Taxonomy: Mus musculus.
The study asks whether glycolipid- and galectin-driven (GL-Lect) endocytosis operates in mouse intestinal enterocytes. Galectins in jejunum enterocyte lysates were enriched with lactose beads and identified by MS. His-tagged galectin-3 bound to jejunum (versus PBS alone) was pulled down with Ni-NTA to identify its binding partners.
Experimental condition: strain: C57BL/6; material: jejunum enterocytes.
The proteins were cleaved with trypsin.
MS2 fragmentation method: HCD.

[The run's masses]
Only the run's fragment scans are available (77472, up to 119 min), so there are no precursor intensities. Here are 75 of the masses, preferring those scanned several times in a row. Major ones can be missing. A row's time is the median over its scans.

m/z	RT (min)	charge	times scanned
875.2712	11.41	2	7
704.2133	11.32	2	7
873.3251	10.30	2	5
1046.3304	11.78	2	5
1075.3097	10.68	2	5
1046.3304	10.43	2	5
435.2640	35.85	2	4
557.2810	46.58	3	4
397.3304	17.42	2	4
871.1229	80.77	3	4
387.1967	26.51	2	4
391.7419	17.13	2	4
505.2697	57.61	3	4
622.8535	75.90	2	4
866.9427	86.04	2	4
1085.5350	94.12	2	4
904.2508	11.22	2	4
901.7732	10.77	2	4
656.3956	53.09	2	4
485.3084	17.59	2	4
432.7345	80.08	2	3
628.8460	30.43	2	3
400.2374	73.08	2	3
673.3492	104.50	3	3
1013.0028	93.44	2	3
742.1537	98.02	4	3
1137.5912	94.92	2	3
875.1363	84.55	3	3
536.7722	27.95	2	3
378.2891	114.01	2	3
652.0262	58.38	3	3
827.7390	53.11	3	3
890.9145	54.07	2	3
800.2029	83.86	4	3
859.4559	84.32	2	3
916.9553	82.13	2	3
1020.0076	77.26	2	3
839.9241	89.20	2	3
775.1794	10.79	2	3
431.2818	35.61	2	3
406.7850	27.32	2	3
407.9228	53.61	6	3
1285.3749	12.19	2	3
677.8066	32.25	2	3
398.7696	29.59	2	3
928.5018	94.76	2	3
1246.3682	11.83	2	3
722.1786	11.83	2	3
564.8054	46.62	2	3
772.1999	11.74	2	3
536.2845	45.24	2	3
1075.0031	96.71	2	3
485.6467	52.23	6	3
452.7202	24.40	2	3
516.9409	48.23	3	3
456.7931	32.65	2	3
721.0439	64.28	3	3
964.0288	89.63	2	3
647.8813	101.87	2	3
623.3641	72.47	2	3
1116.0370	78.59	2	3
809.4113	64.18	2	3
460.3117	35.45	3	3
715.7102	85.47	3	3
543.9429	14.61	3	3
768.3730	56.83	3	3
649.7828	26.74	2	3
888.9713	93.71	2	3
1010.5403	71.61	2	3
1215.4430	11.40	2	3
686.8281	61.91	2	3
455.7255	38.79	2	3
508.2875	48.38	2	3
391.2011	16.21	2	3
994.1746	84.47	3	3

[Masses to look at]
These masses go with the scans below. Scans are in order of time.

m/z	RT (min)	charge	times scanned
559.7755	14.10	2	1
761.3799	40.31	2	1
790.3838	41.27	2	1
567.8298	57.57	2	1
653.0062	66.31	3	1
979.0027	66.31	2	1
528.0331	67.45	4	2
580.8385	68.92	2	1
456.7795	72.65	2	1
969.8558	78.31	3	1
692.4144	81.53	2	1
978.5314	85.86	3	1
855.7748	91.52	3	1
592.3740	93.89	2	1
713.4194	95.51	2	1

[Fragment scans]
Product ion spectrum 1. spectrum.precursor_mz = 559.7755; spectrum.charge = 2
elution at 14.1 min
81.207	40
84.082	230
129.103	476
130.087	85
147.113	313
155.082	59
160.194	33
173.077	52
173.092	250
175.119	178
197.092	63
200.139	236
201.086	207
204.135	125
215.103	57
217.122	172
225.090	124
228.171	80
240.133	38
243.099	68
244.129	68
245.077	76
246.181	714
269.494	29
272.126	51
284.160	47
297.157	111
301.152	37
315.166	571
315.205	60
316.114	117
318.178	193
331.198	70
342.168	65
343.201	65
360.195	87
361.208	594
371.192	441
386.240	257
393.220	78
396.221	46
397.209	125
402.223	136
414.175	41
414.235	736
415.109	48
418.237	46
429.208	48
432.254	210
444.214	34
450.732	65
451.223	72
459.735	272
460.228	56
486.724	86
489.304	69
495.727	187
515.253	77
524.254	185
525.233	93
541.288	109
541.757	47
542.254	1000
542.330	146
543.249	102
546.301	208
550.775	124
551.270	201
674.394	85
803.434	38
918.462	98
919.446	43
Peptide call: AEDEKQRDK
Probability correct: 0.99
Identified fragments: y1 (147.113), y3 (418.237), y4 (546.301), y5 (674.394), y6 (803.434), y6^2 (402.223), y7 (918.462), y7^2 (459.735), y8^2 (524.254), b2 (201.086), b3 (316.114), b7^2 (429.208), b8^2 (486.724), y1-H2O (129.103), y1-NH3 (130.087), y2-H2O (244.129), y6-H2O^2 (393.220), y7-H2O^2 (450.732), y7-NH3^2 (451.223), y8-H2O^2 (515.253), a2 (173.092), precursor-H2O^2 (550.775), precursor-NH3^2 (551.270), imm. K-NH3 (84.082)

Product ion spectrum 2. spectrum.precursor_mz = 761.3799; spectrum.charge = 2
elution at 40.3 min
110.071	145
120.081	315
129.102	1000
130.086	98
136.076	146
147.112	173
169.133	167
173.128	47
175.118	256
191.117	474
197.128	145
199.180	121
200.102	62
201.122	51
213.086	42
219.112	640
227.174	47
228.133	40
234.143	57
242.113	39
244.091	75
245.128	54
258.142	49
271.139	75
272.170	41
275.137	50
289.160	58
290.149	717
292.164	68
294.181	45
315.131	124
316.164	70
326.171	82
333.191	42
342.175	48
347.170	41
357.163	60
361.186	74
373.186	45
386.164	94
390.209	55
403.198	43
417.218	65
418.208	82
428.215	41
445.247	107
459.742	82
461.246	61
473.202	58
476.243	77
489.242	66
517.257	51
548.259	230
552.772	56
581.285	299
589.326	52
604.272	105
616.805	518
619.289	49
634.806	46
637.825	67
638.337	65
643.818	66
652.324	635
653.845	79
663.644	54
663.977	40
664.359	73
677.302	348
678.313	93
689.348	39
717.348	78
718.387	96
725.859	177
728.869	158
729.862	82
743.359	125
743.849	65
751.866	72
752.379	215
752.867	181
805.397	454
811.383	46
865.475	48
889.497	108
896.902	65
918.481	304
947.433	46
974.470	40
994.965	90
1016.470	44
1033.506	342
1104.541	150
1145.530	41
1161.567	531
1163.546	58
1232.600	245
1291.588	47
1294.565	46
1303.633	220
Peptide call: AFAAGADIKEMQNR
Probability correct: 0.99
Identified fragments: y1 (175.118), y2 (289.160), y3 (417.218), y4 (548.259), y5 (677.302), y6 (805.397), y7 (918.481), y7^2 (459.742), y8 (1033.506), y8^2 (517.257), y9 (1104.541), y9^2 (552.772), y10 (1161.567), y10^2 (581.285), y11 (1232.600), y11^2 (616.805), y12 (1303.633), y12^2 (652.324), y13^2 (725.859), b2 (219.112), b3 (290.149), b4 (361.186), b5 (418.208), b6 (489.242), b7 (604.272), b8 (717.348), y8-NH3 (1016.470), y12-NH3^2 (643.818), a2 (191.117), a4 (333.191), a5 (390.209), a6 (461.246), precursor-H2O^2 (752.379), precursor-NH3^2 (752.867), internal AAG (200.102), internal GAD (244.091), internal KE (258.142), internal AAGA (271.139), internal AGAD (315.131), internal FAAG (347.170), imm. F (120.081)

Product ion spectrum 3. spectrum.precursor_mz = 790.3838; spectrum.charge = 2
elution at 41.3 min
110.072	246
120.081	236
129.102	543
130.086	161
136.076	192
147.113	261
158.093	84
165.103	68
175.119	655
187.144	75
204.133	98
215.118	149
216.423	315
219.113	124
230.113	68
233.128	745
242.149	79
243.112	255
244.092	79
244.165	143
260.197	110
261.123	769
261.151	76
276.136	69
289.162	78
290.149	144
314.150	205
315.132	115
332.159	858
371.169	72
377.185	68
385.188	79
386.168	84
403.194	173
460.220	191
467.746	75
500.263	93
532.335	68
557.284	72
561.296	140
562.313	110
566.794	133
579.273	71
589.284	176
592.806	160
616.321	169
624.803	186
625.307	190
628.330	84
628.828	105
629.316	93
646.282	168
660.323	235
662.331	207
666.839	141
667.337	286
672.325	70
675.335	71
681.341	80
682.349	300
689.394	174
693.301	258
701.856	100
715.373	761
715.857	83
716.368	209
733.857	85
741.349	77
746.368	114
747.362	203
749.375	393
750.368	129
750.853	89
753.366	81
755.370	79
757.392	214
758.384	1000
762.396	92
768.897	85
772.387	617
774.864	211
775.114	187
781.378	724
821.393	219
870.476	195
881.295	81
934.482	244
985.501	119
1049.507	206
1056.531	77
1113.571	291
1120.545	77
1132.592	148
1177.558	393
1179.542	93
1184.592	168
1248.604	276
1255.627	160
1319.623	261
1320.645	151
Peptide call: (+42.01)-AFAAGADIKEM(+15.99)QNR
Probability correct: 0.80
Close rivals: another sequence or form - 0.20
Identified fragments: y1 (175.119), y2 (289.162), y5 (693.301), y6 (821.393), y7 (934.482), y7^2 (467.746), y8 (1049.507), y9 (1120.545), y10 (1177.558), y10^2 (589.284), y11 (1248.604), y11^2 (624.803), y12 (1319.623), y12^2 (660.323), y13^2 (733.857), b2 (261.123), b3 (332.159), b4 (403.194), b5 (460.220), b7 (646.282), y1-NH3 (158.093), y6-CH4SO (757.392), y7-CH4SO (870.476), y8-CH4SO (985.501), y10-CH4SO (1113.571), y10-CH4SO^2 (557.284), y11-CH4SO^2 (592.806), y13-CH4SO^2 (701.856), b2-H2O (243.112), b3-H2O (314.150), b4-H2O (385.188), b8-H2O (741.349), a2 (233.128), precursor-CH4SO^2 (758.384), precursor-H2O^2 (781.378), internal GAD (244.092), internal FAA (290.149), internal AGAD (315.132), imm. F (120.081), y11^2 M+1 (625.307)

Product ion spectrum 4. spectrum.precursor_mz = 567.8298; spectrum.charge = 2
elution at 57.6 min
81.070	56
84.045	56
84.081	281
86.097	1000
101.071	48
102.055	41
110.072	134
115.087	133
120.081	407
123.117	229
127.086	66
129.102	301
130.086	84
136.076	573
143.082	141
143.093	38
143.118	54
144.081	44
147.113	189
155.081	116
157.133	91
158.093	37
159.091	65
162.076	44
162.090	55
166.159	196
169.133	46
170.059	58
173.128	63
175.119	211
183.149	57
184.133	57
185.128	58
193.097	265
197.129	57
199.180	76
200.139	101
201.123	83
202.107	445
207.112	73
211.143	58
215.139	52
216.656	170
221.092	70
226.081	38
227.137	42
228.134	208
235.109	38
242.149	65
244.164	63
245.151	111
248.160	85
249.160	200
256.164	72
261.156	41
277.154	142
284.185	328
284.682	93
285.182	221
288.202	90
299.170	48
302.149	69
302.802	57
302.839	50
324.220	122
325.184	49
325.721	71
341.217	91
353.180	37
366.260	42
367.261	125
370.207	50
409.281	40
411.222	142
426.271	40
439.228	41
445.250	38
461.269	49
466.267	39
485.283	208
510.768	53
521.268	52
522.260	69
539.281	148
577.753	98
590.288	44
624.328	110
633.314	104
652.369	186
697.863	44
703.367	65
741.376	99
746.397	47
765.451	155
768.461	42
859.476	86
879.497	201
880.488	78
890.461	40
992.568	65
Peptide call: AAINLIQYTK
Probability correct: 0.99
Identified fragments: y1 (147.113), y2 (248.160), y3 (411.222), y4 (539.281), y5 (652.369), y6 (765.451), y7 (879.497), y8 (992.568), b2 (143.082), b3 (256.164), b4 (370.207), y1-H2O (129.102), y1-NH3 (130.086), y4-H2O (521.268), y4-NH3 (522.260), b4-NH3 (353.180), b5-NH3 (466.267), a2 (115.087), internal AIN (299.170), internal INL (341.217), imm. Q-NH3 (84.045), imm. K-NH3 (84.081), imm. L/I (86.097), imm. Q (101.071), imm. Y (136.076)

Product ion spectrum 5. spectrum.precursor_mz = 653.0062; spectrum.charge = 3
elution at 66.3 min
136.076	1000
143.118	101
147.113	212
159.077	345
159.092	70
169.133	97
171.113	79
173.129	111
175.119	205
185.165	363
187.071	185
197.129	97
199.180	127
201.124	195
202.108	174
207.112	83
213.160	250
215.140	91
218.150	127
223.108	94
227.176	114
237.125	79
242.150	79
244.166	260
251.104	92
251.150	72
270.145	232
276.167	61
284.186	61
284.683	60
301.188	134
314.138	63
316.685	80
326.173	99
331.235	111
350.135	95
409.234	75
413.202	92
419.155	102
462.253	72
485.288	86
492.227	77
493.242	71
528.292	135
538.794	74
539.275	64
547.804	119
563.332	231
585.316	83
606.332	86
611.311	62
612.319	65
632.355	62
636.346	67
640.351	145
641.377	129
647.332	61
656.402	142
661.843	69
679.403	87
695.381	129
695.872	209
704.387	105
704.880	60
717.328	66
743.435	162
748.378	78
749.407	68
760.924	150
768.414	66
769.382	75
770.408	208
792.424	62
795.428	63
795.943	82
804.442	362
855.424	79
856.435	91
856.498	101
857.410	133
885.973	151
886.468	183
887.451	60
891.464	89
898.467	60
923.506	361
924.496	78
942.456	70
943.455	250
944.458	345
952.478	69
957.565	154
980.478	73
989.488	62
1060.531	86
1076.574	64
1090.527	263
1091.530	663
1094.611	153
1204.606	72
Peptide call: DAYSIQGQHTISPLDLAK
Probability correct: 0.99
Identified fragments: y1 (147.113), y2 (218.150), y3 (331.235), y6 (656.402), y7 (743.435), y9 (957.565), y10 (1094.611), y12^2 (640.351), y13^2 (704.387), y14^2 (760.924), y15^2 (804.442), y16^2 (885.973), b2 (187.071), b3 (350.135), y2-NH3 (201.124), y13-H2O^2 (695.381), y13-NH3^2 (695.872), y15-H2O^2 (795.428), b4-H2O (419.155), b7-H2O (717.328), a2 (159.077), precursor-NH3^3 (647.332), internal PLD (326.173), internal SPLD (413.202), imm. Y (136.076), y16^2 M+1 (886.468)

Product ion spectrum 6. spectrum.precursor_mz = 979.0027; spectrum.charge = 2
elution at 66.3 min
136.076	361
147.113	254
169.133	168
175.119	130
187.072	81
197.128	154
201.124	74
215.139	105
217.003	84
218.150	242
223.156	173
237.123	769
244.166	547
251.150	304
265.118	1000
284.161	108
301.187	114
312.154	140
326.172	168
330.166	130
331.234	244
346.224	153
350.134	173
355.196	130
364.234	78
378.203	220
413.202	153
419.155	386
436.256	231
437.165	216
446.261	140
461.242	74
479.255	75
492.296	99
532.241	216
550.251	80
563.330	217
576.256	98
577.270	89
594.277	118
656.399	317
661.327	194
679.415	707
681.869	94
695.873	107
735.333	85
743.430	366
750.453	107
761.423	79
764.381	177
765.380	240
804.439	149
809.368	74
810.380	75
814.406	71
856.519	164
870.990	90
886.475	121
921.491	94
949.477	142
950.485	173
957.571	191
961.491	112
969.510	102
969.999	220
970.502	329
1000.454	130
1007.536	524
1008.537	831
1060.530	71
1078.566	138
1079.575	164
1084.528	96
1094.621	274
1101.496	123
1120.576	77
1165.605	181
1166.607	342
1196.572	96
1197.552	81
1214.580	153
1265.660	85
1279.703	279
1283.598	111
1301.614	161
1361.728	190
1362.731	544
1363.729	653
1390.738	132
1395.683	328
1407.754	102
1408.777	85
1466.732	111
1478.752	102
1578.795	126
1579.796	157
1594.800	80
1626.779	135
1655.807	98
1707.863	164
Same neutral mass as scan 5, at another charge and at about the same time. Shared peaks include scan 5's y1, y2, y3, y6, y7, y9, y10 and y15^2.
Peptide call: DAYSIQGQHTISPLDLAK
Probability correct: 0.99
Identified fragments: y1 (147.113), y2 (218.150), y3 (331.234), y4 (446.261), y6 (656.399), y7 (743.430), y8 (856.519), y9 (957.571), y10 (1094.621), y12 (1279.703), y13 (1407.754), y15^2 (804.439), y17^2 (921.491), b2 (187.072), b3 (350.134), b4 (437.165), b5 (550.251), b7 (735.333), b9 (1000.454), b10 (1101.496), b11 (1214.580), b12 (1301.614), b15 (1626.779), y2-NH3 (201.124), y13-NH3 (1390.738), y13-NH3^2 (695.873), b4-H2O (419.155), b5-H2O (532.241), b11-H2O (1196.572), b11-NH3 (1197.552), b12-H2O (1283.598), precursor-H2O^2 (969.999), internal PLD (326.172), internal SPLD (413.202), imm. Y (136.076), precursor-H2O^2 M+1 (970.502)

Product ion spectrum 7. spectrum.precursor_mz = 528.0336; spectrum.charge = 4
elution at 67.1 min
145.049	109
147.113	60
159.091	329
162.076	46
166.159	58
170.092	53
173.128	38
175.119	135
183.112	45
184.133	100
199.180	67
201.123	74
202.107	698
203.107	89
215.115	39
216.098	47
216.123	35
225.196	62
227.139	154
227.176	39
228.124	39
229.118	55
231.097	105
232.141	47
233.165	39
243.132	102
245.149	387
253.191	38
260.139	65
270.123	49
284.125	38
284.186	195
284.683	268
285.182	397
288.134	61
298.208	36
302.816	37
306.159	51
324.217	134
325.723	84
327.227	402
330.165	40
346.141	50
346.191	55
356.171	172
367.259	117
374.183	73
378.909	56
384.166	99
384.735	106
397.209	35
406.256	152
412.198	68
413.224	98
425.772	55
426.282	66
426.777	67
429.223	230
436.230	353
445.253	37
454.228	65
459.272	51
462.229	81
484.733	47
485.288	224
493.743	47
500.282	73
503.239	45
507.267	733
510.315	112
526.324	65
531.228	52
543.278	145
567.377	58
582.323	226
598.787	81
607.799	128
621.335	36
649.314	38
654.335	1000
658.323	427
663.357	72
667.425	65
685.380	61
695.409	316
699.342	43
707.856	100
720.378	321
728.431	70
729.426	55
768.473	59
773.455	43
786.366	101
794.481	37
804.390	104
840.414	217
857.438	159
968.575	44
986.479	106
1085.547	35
Peptide call: KIGPEGLVTEVEHGGFLGNR
Probability correct: 0.98
Identified fragments: y1 (175.119), y4 (459.272), y6 (663.357), y7 (720.378), y8 (857.438), y8^2 (429.223), y9 (986.479), y9^2 (493.743), y10 (1085.547), y10^2 (543.278), y11^2 (607.799), y12^2 (658.323), y13^2 (707.856), b6 (582.323), b7 (695.409), b8 (794.481), y8-NH3 (840.414), y9-H2O^2 (484.733), y12-H2O^2 (649.314), y13-NH3^2 (699.342), internal GPE (284.125), internal VTE (330.165), internal IGPE (397.209)
Another precursor seems to contribute: GGTWFAGFGR [z=2] - b3 (216.098), y2 (232.141), y4 (436.230), y5 (507.267), y6 (654.335)

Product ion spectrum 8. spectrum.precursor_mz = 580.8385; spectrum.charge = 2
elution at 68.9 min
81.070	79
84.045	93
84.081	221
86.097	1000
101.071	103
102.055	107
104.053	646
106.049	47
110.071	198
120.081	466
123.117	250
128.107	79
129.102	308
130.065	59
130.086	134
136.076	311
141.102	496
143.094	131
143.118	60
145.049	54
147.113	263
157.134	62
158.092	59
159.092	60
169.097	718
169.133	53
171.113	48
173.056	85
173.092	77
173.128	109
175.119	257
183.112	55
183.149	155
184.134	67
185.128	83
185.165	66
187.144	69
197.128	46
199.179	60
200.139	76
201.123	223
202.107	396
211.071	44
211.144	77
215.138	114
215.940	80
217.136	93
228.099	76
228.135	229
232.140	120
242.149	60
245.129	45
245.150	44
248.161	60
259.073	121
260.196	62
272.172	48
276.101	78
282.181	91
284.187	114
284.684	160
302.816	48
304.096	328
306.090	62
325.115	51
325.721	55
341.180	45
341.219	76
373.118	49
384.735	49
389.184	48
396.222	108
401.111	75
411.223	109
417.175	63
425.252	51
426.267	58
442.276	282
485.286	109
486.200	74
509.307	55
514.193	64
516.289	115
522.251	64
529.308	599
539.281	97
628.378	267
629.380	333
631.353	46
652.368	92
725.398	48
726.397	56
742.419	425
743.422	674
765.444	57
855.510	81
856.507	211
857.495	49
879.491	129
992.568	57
Relative to scan 4, this peptide measures about 26.02 Da heavier. The peaks in common include scan 4's y1, y2, y3, y4, y5, y6, y7 and y8. Shifted by that mass: scan 4's b2 to 169.097, b3 to 282.181, b4 to 396.222.
Peptide call: (+26.02)-AAINLIQYTK
Probability correct: 0.80
Close rivals: another sequence or form - 0.20
Identified fragments: y1 (147.113), y2 (248.161), y3 (411.223), y4 (539.281), y5 (652.368), y6 (765.444), y7 (879.491), y8 (992.568), b2 (169.097), b3 (282.181), b4 (396.222), b5 (509.307), y1-H2O (129.102), y1-NH3 (130.086), y4-NH3 (522.251), a2 (141.102), internal INL (341.219), imm. Q-NH3 (84.045), imm. K-NH3 (84.081), imm. L/I (86.097), imm. Q (101.071), imm. Y (136.076)

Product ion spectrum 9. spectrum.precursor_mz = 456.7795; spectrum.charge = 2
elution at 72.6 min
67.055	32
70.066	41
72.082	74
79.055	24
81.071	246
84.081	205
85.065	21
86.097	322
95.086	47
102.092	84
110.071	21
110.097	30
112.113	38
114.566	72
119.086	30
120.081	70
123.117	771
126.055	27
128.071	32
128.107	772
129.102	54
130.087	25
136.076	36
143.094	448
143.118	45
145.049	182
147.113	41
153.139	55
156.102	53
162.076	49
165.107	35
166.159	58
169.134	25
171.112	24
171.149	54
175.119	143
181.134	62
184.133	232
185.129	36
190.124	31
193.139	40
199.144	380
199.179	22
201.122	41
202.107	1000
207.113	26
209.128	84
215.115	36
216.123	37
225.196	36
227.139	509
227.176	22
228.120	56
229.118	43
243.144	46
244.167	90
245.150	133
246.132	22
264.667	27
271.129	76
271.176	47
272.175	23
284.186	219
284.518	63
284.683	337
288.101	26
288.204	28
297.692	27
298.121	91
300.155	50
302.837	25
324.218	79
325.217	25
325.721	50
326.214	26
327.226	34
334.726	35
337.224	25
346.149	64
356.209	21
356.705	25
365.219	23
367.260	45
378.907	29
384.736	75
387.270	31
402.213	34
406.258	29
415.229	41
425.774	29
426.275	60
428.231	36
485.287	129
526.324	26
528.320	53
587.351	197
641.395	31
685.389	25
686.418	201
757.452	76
Peptide call: (+42.01)-LAVEAVLR
Probability correct: 0.85
Close rivals: another sequence or form - 0.15
Identified fragments: y1 (175.119), y2 (288.204), y3 (387.270), y5 (587.351), y6 (686.418), y7 (757.452), b1 (156.102), b2 (227.139), y2-NH3 (271.176), b2-H2O (209.128), a1 (128.107), a2 (199.144), internal AVE (300.155), imm. V (72.082), imm. L/I (86.097)

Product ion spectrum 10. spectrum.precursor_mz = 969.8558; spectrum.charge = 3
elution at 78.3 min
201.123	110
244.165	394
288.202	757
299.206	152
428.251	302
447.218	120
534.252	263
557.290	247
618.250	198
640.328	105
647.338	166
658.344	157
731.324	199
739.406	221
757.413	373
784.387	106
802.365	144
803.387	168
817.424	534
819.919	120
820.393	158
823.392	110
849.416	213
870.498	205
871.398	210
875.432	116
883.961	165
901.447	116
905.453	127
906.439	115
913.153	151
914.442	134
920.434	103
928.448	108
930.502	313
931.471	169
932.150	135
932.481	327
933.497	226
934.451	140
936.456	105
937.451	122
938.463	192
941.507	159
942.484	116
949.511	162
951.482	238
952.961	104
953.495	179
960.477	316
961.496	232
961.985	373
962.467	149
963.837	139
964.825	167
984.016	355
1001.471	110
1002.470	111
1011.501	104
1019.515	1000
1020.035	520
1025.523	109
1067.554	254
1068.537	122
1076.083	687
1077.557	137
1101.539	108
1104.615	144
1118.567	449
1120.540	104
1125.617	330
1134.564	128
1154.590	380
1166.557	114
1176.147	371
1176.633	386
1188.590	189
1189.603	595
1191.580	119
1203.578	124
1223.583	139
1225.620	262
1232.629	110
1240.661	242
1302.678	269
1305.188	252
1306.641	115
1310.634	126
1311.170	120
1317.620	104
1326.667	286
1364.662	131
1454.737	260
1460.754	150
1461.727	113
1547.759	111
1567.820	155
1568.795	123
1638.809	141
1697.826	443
Peptide call: LGKEETVLATVQALQTASHLSQQADLR
Probability correct: 0.99
Identified fragments: y2 (288.202), y7 (817.424), y8 (930.502), y9 (1067.554), y10 (1154.590), y11 (1225.620), y12 (1326.667), y13 (1454.737), y14 (1567.820), y15^2 (819.919), y16^2 (883.961), y17^2 (933.497), y18^2 (984.016), y20^2 (1076.083), y21^2 (1125.617), y22^2 (1176.147), y23^2 (1240.661), y24^2 (1305.188), y25^3 (913.153), b3 (299.206), b4 (428.251), b5 (557.290), b6 (658.344), b7 (757.413), b8 (870.498), y16-NH3^2 (875.432), b6-H2O (640.328), b7-H2O (739.406), precursor-H2O^3 (963.837)

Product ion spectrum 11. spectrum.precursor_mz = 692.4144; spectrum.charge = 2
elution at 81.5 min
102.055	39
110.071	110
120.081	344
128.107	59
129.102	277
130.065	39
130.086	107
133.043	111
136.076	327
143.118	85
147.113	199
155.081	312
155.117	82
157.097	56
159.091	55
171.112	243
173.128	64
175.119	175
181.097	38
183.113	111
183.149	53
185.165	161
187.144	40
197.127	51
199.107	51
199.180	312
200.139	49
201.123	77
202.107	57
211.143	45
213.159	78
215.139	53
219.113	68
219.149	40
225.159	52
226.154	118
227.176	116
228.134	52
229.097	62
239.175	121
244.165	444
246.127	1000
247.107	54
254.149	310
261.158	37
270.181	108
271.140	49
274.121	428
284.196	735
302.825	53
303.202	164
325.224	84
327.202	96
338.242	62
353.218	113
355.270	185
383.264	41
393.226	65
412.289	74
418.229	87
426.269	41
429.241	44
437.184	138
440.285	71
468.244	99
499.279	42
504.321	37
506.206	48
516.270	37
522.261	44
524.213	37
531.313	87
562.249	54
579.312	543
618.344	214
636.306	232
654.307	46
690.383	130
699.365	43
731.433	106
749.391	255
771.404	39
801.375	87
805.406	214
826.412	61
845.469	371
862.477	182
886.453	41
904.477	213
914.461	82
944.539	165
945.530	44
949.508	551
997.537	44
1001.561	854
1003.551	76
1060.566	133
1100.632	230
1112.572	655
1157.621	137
Peptide call: LGLVGVNLSLDGVK
Probability correct: 0.99
Identified fragments: y1 (147.113), y3 (303.202), y4 (418.229), y5 (531.313), y6 (618.344), y7 (731.433), y8 (845.469), y9 (944.539), y10 (1001.561), y11 (1100.632), b2 (171.112), b3 (284.196), b4 (383.264), b5 (440.285), y1-H2O (129.102), y1-NH3 (130.086), a2 (143.118), a4 (355.270), a5 (412.289), internal GLV (270.181), internal GVN (271.140), internal VNL (327.202)
Another precursor seems to contribute: C(+57.02)LYSLINEAFR [z=2] - y1 (175.119), b2 (274.121), y3 (393.226), b3 (437.184), b4 (524.213), y5 (636.306), y6 (749.391), y7 (862.477), y8 (949.508), y9 (1112.572)

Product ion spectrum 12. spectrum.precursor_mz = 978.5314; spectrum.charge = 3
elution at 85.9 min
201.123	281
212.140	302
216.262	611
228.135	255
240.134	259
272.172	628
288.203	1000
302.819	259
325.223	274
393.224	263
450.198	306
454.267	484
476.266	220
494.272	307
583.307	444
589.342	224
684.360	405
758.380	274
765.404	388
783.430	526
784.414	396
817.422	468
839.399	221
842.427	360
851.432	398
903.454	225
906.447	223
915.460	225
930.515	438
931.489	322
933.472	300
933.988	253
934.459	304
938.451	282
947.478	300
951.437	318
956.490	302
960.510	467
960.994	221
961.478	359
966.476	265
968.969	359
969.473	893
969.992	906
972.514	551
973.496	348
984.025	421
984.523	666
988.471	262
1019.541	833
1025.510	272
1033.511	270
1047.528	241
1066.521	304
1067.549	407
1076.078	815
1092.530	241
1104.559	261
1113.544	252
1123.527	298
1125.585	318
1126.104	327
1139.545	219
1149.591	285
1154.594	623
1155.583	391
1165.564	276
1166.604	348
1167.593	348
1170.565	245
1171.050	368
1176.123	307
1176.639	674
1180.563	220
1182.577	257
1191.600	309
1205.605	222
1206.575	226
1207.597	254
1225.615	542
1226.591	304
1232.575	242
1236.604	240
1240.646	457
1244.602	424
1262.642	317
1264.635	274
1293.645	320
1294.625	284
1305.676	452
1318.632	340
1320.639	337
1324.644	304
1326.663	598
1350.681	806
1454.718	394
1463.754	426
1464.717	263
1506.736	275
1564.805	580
Relative to scan 10, the neutral mass is about 26.03 Da heavier. Shared peaks include that scan's y10, y11, y12, y13, y18^2, y20^2, y22^2 and y23^2. Moved by the same mass: that scan's b4 to 454.267, b5 to 583.307, b6 to 684.360, b7 to 783.430.
Peptide call: (+26.02)-LGKEETVLATVQALQTASHLSQQADLR
Probability correct: 0.85
Close rivals: another sequence or form - 0.15
Identified fragments: y2 (288.203), y7 (817.422), y8 (930.515), y9 (1067.549), y10 (1154.594), y11 (1225.615), y12 (1326.663), y13 (1454.718), y14^2 (784.414), y18^2 (984.025), y19^2 (1019.541), y20^2 (1076.078), y22^2 (1176.123), y23^2 (1240.646), b3 (325.223), b4 (454.267), b5 (583.307), b6 (684.360), b7 (783.430), y11-H2O (1207.597), b7-H2O (765.404), precursor-H2O^3 (972.514), y18^2 M+1 (984.523)

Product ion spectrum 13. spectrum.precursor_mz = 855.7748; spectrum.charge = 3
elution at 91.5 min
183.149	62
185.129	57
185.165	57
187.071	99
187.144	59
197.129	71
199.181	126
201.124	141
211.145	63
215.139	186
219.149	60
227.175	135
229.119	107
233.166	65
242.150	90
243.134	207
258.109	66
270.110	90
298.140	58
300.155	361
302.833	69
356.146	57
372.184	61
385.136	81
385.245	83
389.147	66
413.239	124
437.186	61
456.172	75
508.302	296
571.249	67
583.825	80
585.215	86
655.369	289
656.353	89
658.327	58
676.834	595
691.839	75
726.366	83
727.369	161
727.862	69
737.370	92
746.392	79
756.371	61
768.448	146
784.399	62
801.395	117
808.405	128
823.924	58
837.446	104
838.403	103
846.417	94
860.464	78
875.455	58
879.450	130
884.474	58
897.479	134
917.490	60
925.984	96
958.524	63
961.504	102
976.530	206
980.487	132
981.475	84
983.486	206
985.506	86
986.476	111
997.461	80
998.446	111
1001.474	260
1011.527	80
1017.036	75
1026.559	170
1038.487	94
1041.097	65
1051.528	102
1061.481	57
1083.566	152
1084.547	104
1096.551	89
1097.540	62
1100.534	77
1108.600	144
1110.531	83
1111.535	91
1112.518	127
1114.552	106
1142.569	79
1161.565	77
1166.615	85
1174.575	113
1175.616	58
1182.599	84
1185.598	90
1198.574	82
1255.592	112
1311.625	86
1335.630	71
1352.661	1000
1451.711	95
Peptide call: IEGLLC(+57.02)DVTLVPGDGEEIFPVHR
Probability correct: 0.99
Identified fragments: y4 (508.302), y5 (655.369), y6 (768.448), y7 (897.479), y9 (1083.566), y10 (1198.574), y11 (1255.592), y12 (1352.661), y12^2 (676.834), y13 (1451.711), y13^2 (726.366), b2 (243.134), b3 (300.155), b4 (413.239), b7 (801.395), y12-NH3 (1335.630), b9-H2O (983.486), b10-H2O (1096.551), a2 (215.139), a4 (385.245), internal PGD (270.110), internal LC(+57.02)D (389.147), internal PGDGE (456.172), internal PGDGEE (585.215)

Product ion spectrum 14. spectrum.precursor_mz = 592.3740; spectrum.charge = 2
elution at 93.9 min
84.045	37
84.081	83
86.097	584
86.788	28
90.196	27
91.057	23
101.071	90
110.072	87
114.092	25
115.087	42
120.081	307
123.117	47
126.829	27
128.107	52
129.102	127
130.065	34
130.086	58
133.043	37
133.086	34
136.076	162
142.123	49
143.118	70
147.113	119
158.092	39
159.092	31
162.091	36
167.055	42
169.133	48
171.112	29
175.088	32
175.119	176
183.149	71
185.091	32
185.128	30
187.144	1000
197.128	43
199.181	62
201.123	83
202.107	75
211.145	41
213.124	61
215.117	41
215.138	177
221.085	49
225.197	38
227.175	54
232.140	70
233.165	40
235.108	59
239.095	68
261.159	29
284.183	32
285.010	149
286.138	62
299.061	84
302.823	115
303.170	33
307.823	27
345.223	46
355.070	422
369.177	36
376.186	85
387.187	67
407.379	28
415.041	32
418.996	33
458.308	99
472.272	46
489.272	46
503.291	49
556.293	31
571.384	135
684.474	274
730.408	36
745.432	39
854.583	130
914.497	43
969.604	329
Peptide call: TIDGILLLIGR
Probability correct: 0.99
Identified fragments: y1 (175.119), y2 (232.140), y3 (345.223), y4 (458.308), y6 (684.474), y8 (854.583), y9 (969.604), b2 (215.138), b4 (387.187), y1-NH3 (158.092), b2-H2O (197.128), b4-H2O (369.177), a2 (187.144), internal GI-CO (143.118), internal GI (171.112), internal IL-CO (199.181), internal IL (227.175), internal IDG (286.138), imm. L/I (86.097)

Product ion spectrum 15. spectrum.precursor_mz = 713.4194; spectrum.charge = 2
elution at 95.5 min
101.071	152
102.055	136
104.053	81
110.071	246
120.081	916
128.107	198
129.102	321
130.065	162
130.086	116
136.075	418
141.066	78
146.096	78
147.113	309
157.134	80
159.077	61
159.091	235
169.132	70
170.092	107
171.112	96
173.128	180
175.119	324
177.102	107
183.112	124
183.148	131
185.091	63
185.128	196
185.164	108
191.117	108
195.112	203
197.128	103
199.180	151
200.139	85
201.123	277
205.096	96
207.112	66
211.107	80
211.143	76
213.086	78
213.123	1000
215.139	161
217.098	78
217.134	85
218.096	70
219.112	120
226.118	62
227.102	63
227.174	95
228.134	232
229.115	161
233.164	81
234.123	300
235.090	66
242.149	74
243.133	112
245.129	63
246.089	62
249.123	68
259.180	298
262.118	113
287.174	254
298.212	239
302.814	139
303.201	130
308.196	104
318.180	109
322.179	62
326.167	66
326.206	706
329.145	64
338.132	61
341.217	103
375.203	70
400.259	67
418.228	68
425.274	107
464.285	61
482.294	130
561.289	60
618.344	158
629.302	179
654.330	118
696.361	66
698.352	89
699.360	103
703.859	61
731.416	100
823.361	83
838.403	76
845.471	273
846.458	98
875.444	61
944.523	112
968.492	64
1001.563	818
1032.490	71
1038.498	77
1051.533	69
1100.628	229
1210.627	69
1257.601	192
Relative to scan 11, the neutral mass is about 42.01 Da heavier. Recurring here: that scan's y1, y3, y4, y6, y8, y10 and y11. Shifted by that mass: that scan's b2 to 213.123, b3 to 326.206, b4 to 425.274, b5 to 482.294.
Peptide call: (+42.01)-LGLVGVNLSLDGVK
Probability correct: 0.80
Close rivals: another sequence or form - 0.20
Identified fragments: y1 (147.113), y3 (303.201), y4 (418.228), y6 (618.344), y8 (845.471), y10 (1001.563), y11 (1100.628), b2 (213.123), b3 (326.206), b4 (425.274), b5 (482.294), y1-H2O (129.102), y1-NH3 (130.086), b2-H2O (195.112), b3-H2O (308.196), b5-H2O (464.285), a1 (128.107), a2 (185.128), a3 (298.212)

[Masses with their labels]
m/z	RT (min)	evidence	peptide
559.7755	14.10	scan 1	AEDEKQRDK
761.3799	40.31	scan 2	AFAAGADIKEMQNR
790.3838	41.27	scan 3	(+42.01)-AFAAGADIKEM(+15.99)QNR (uncertain)
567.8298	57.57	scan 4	AAINLIQYTK
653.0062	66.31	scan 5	DAYSIQGQHTISPLDLAK
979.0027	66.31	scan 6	DAYSIQGQHTISPLDLAK
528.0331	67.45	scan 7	KIGPEGLVTEVEHGGFLGNR
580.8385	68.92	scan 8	(+26.02)-AAINLIQYTK (uncertain)
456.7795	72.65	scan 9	(+42.01)-LAVEAVLR
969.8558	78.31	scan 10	LGKEETVLATVQALQTASHLSQQADLR
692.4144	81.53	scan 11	LGLVGVNLSLDGVK
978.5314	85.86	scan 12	(+26.02)-LGKEETVLATVQALQTASHLSQQADLR
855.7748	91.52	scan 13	IEGLLC(+57.02)DVTLVPGDGEEIFPVHR
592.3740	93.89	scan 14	TIDGILLLIGR
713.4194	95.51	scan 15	(+42.01)-LGLVGVNLSLDGVK (uncertain)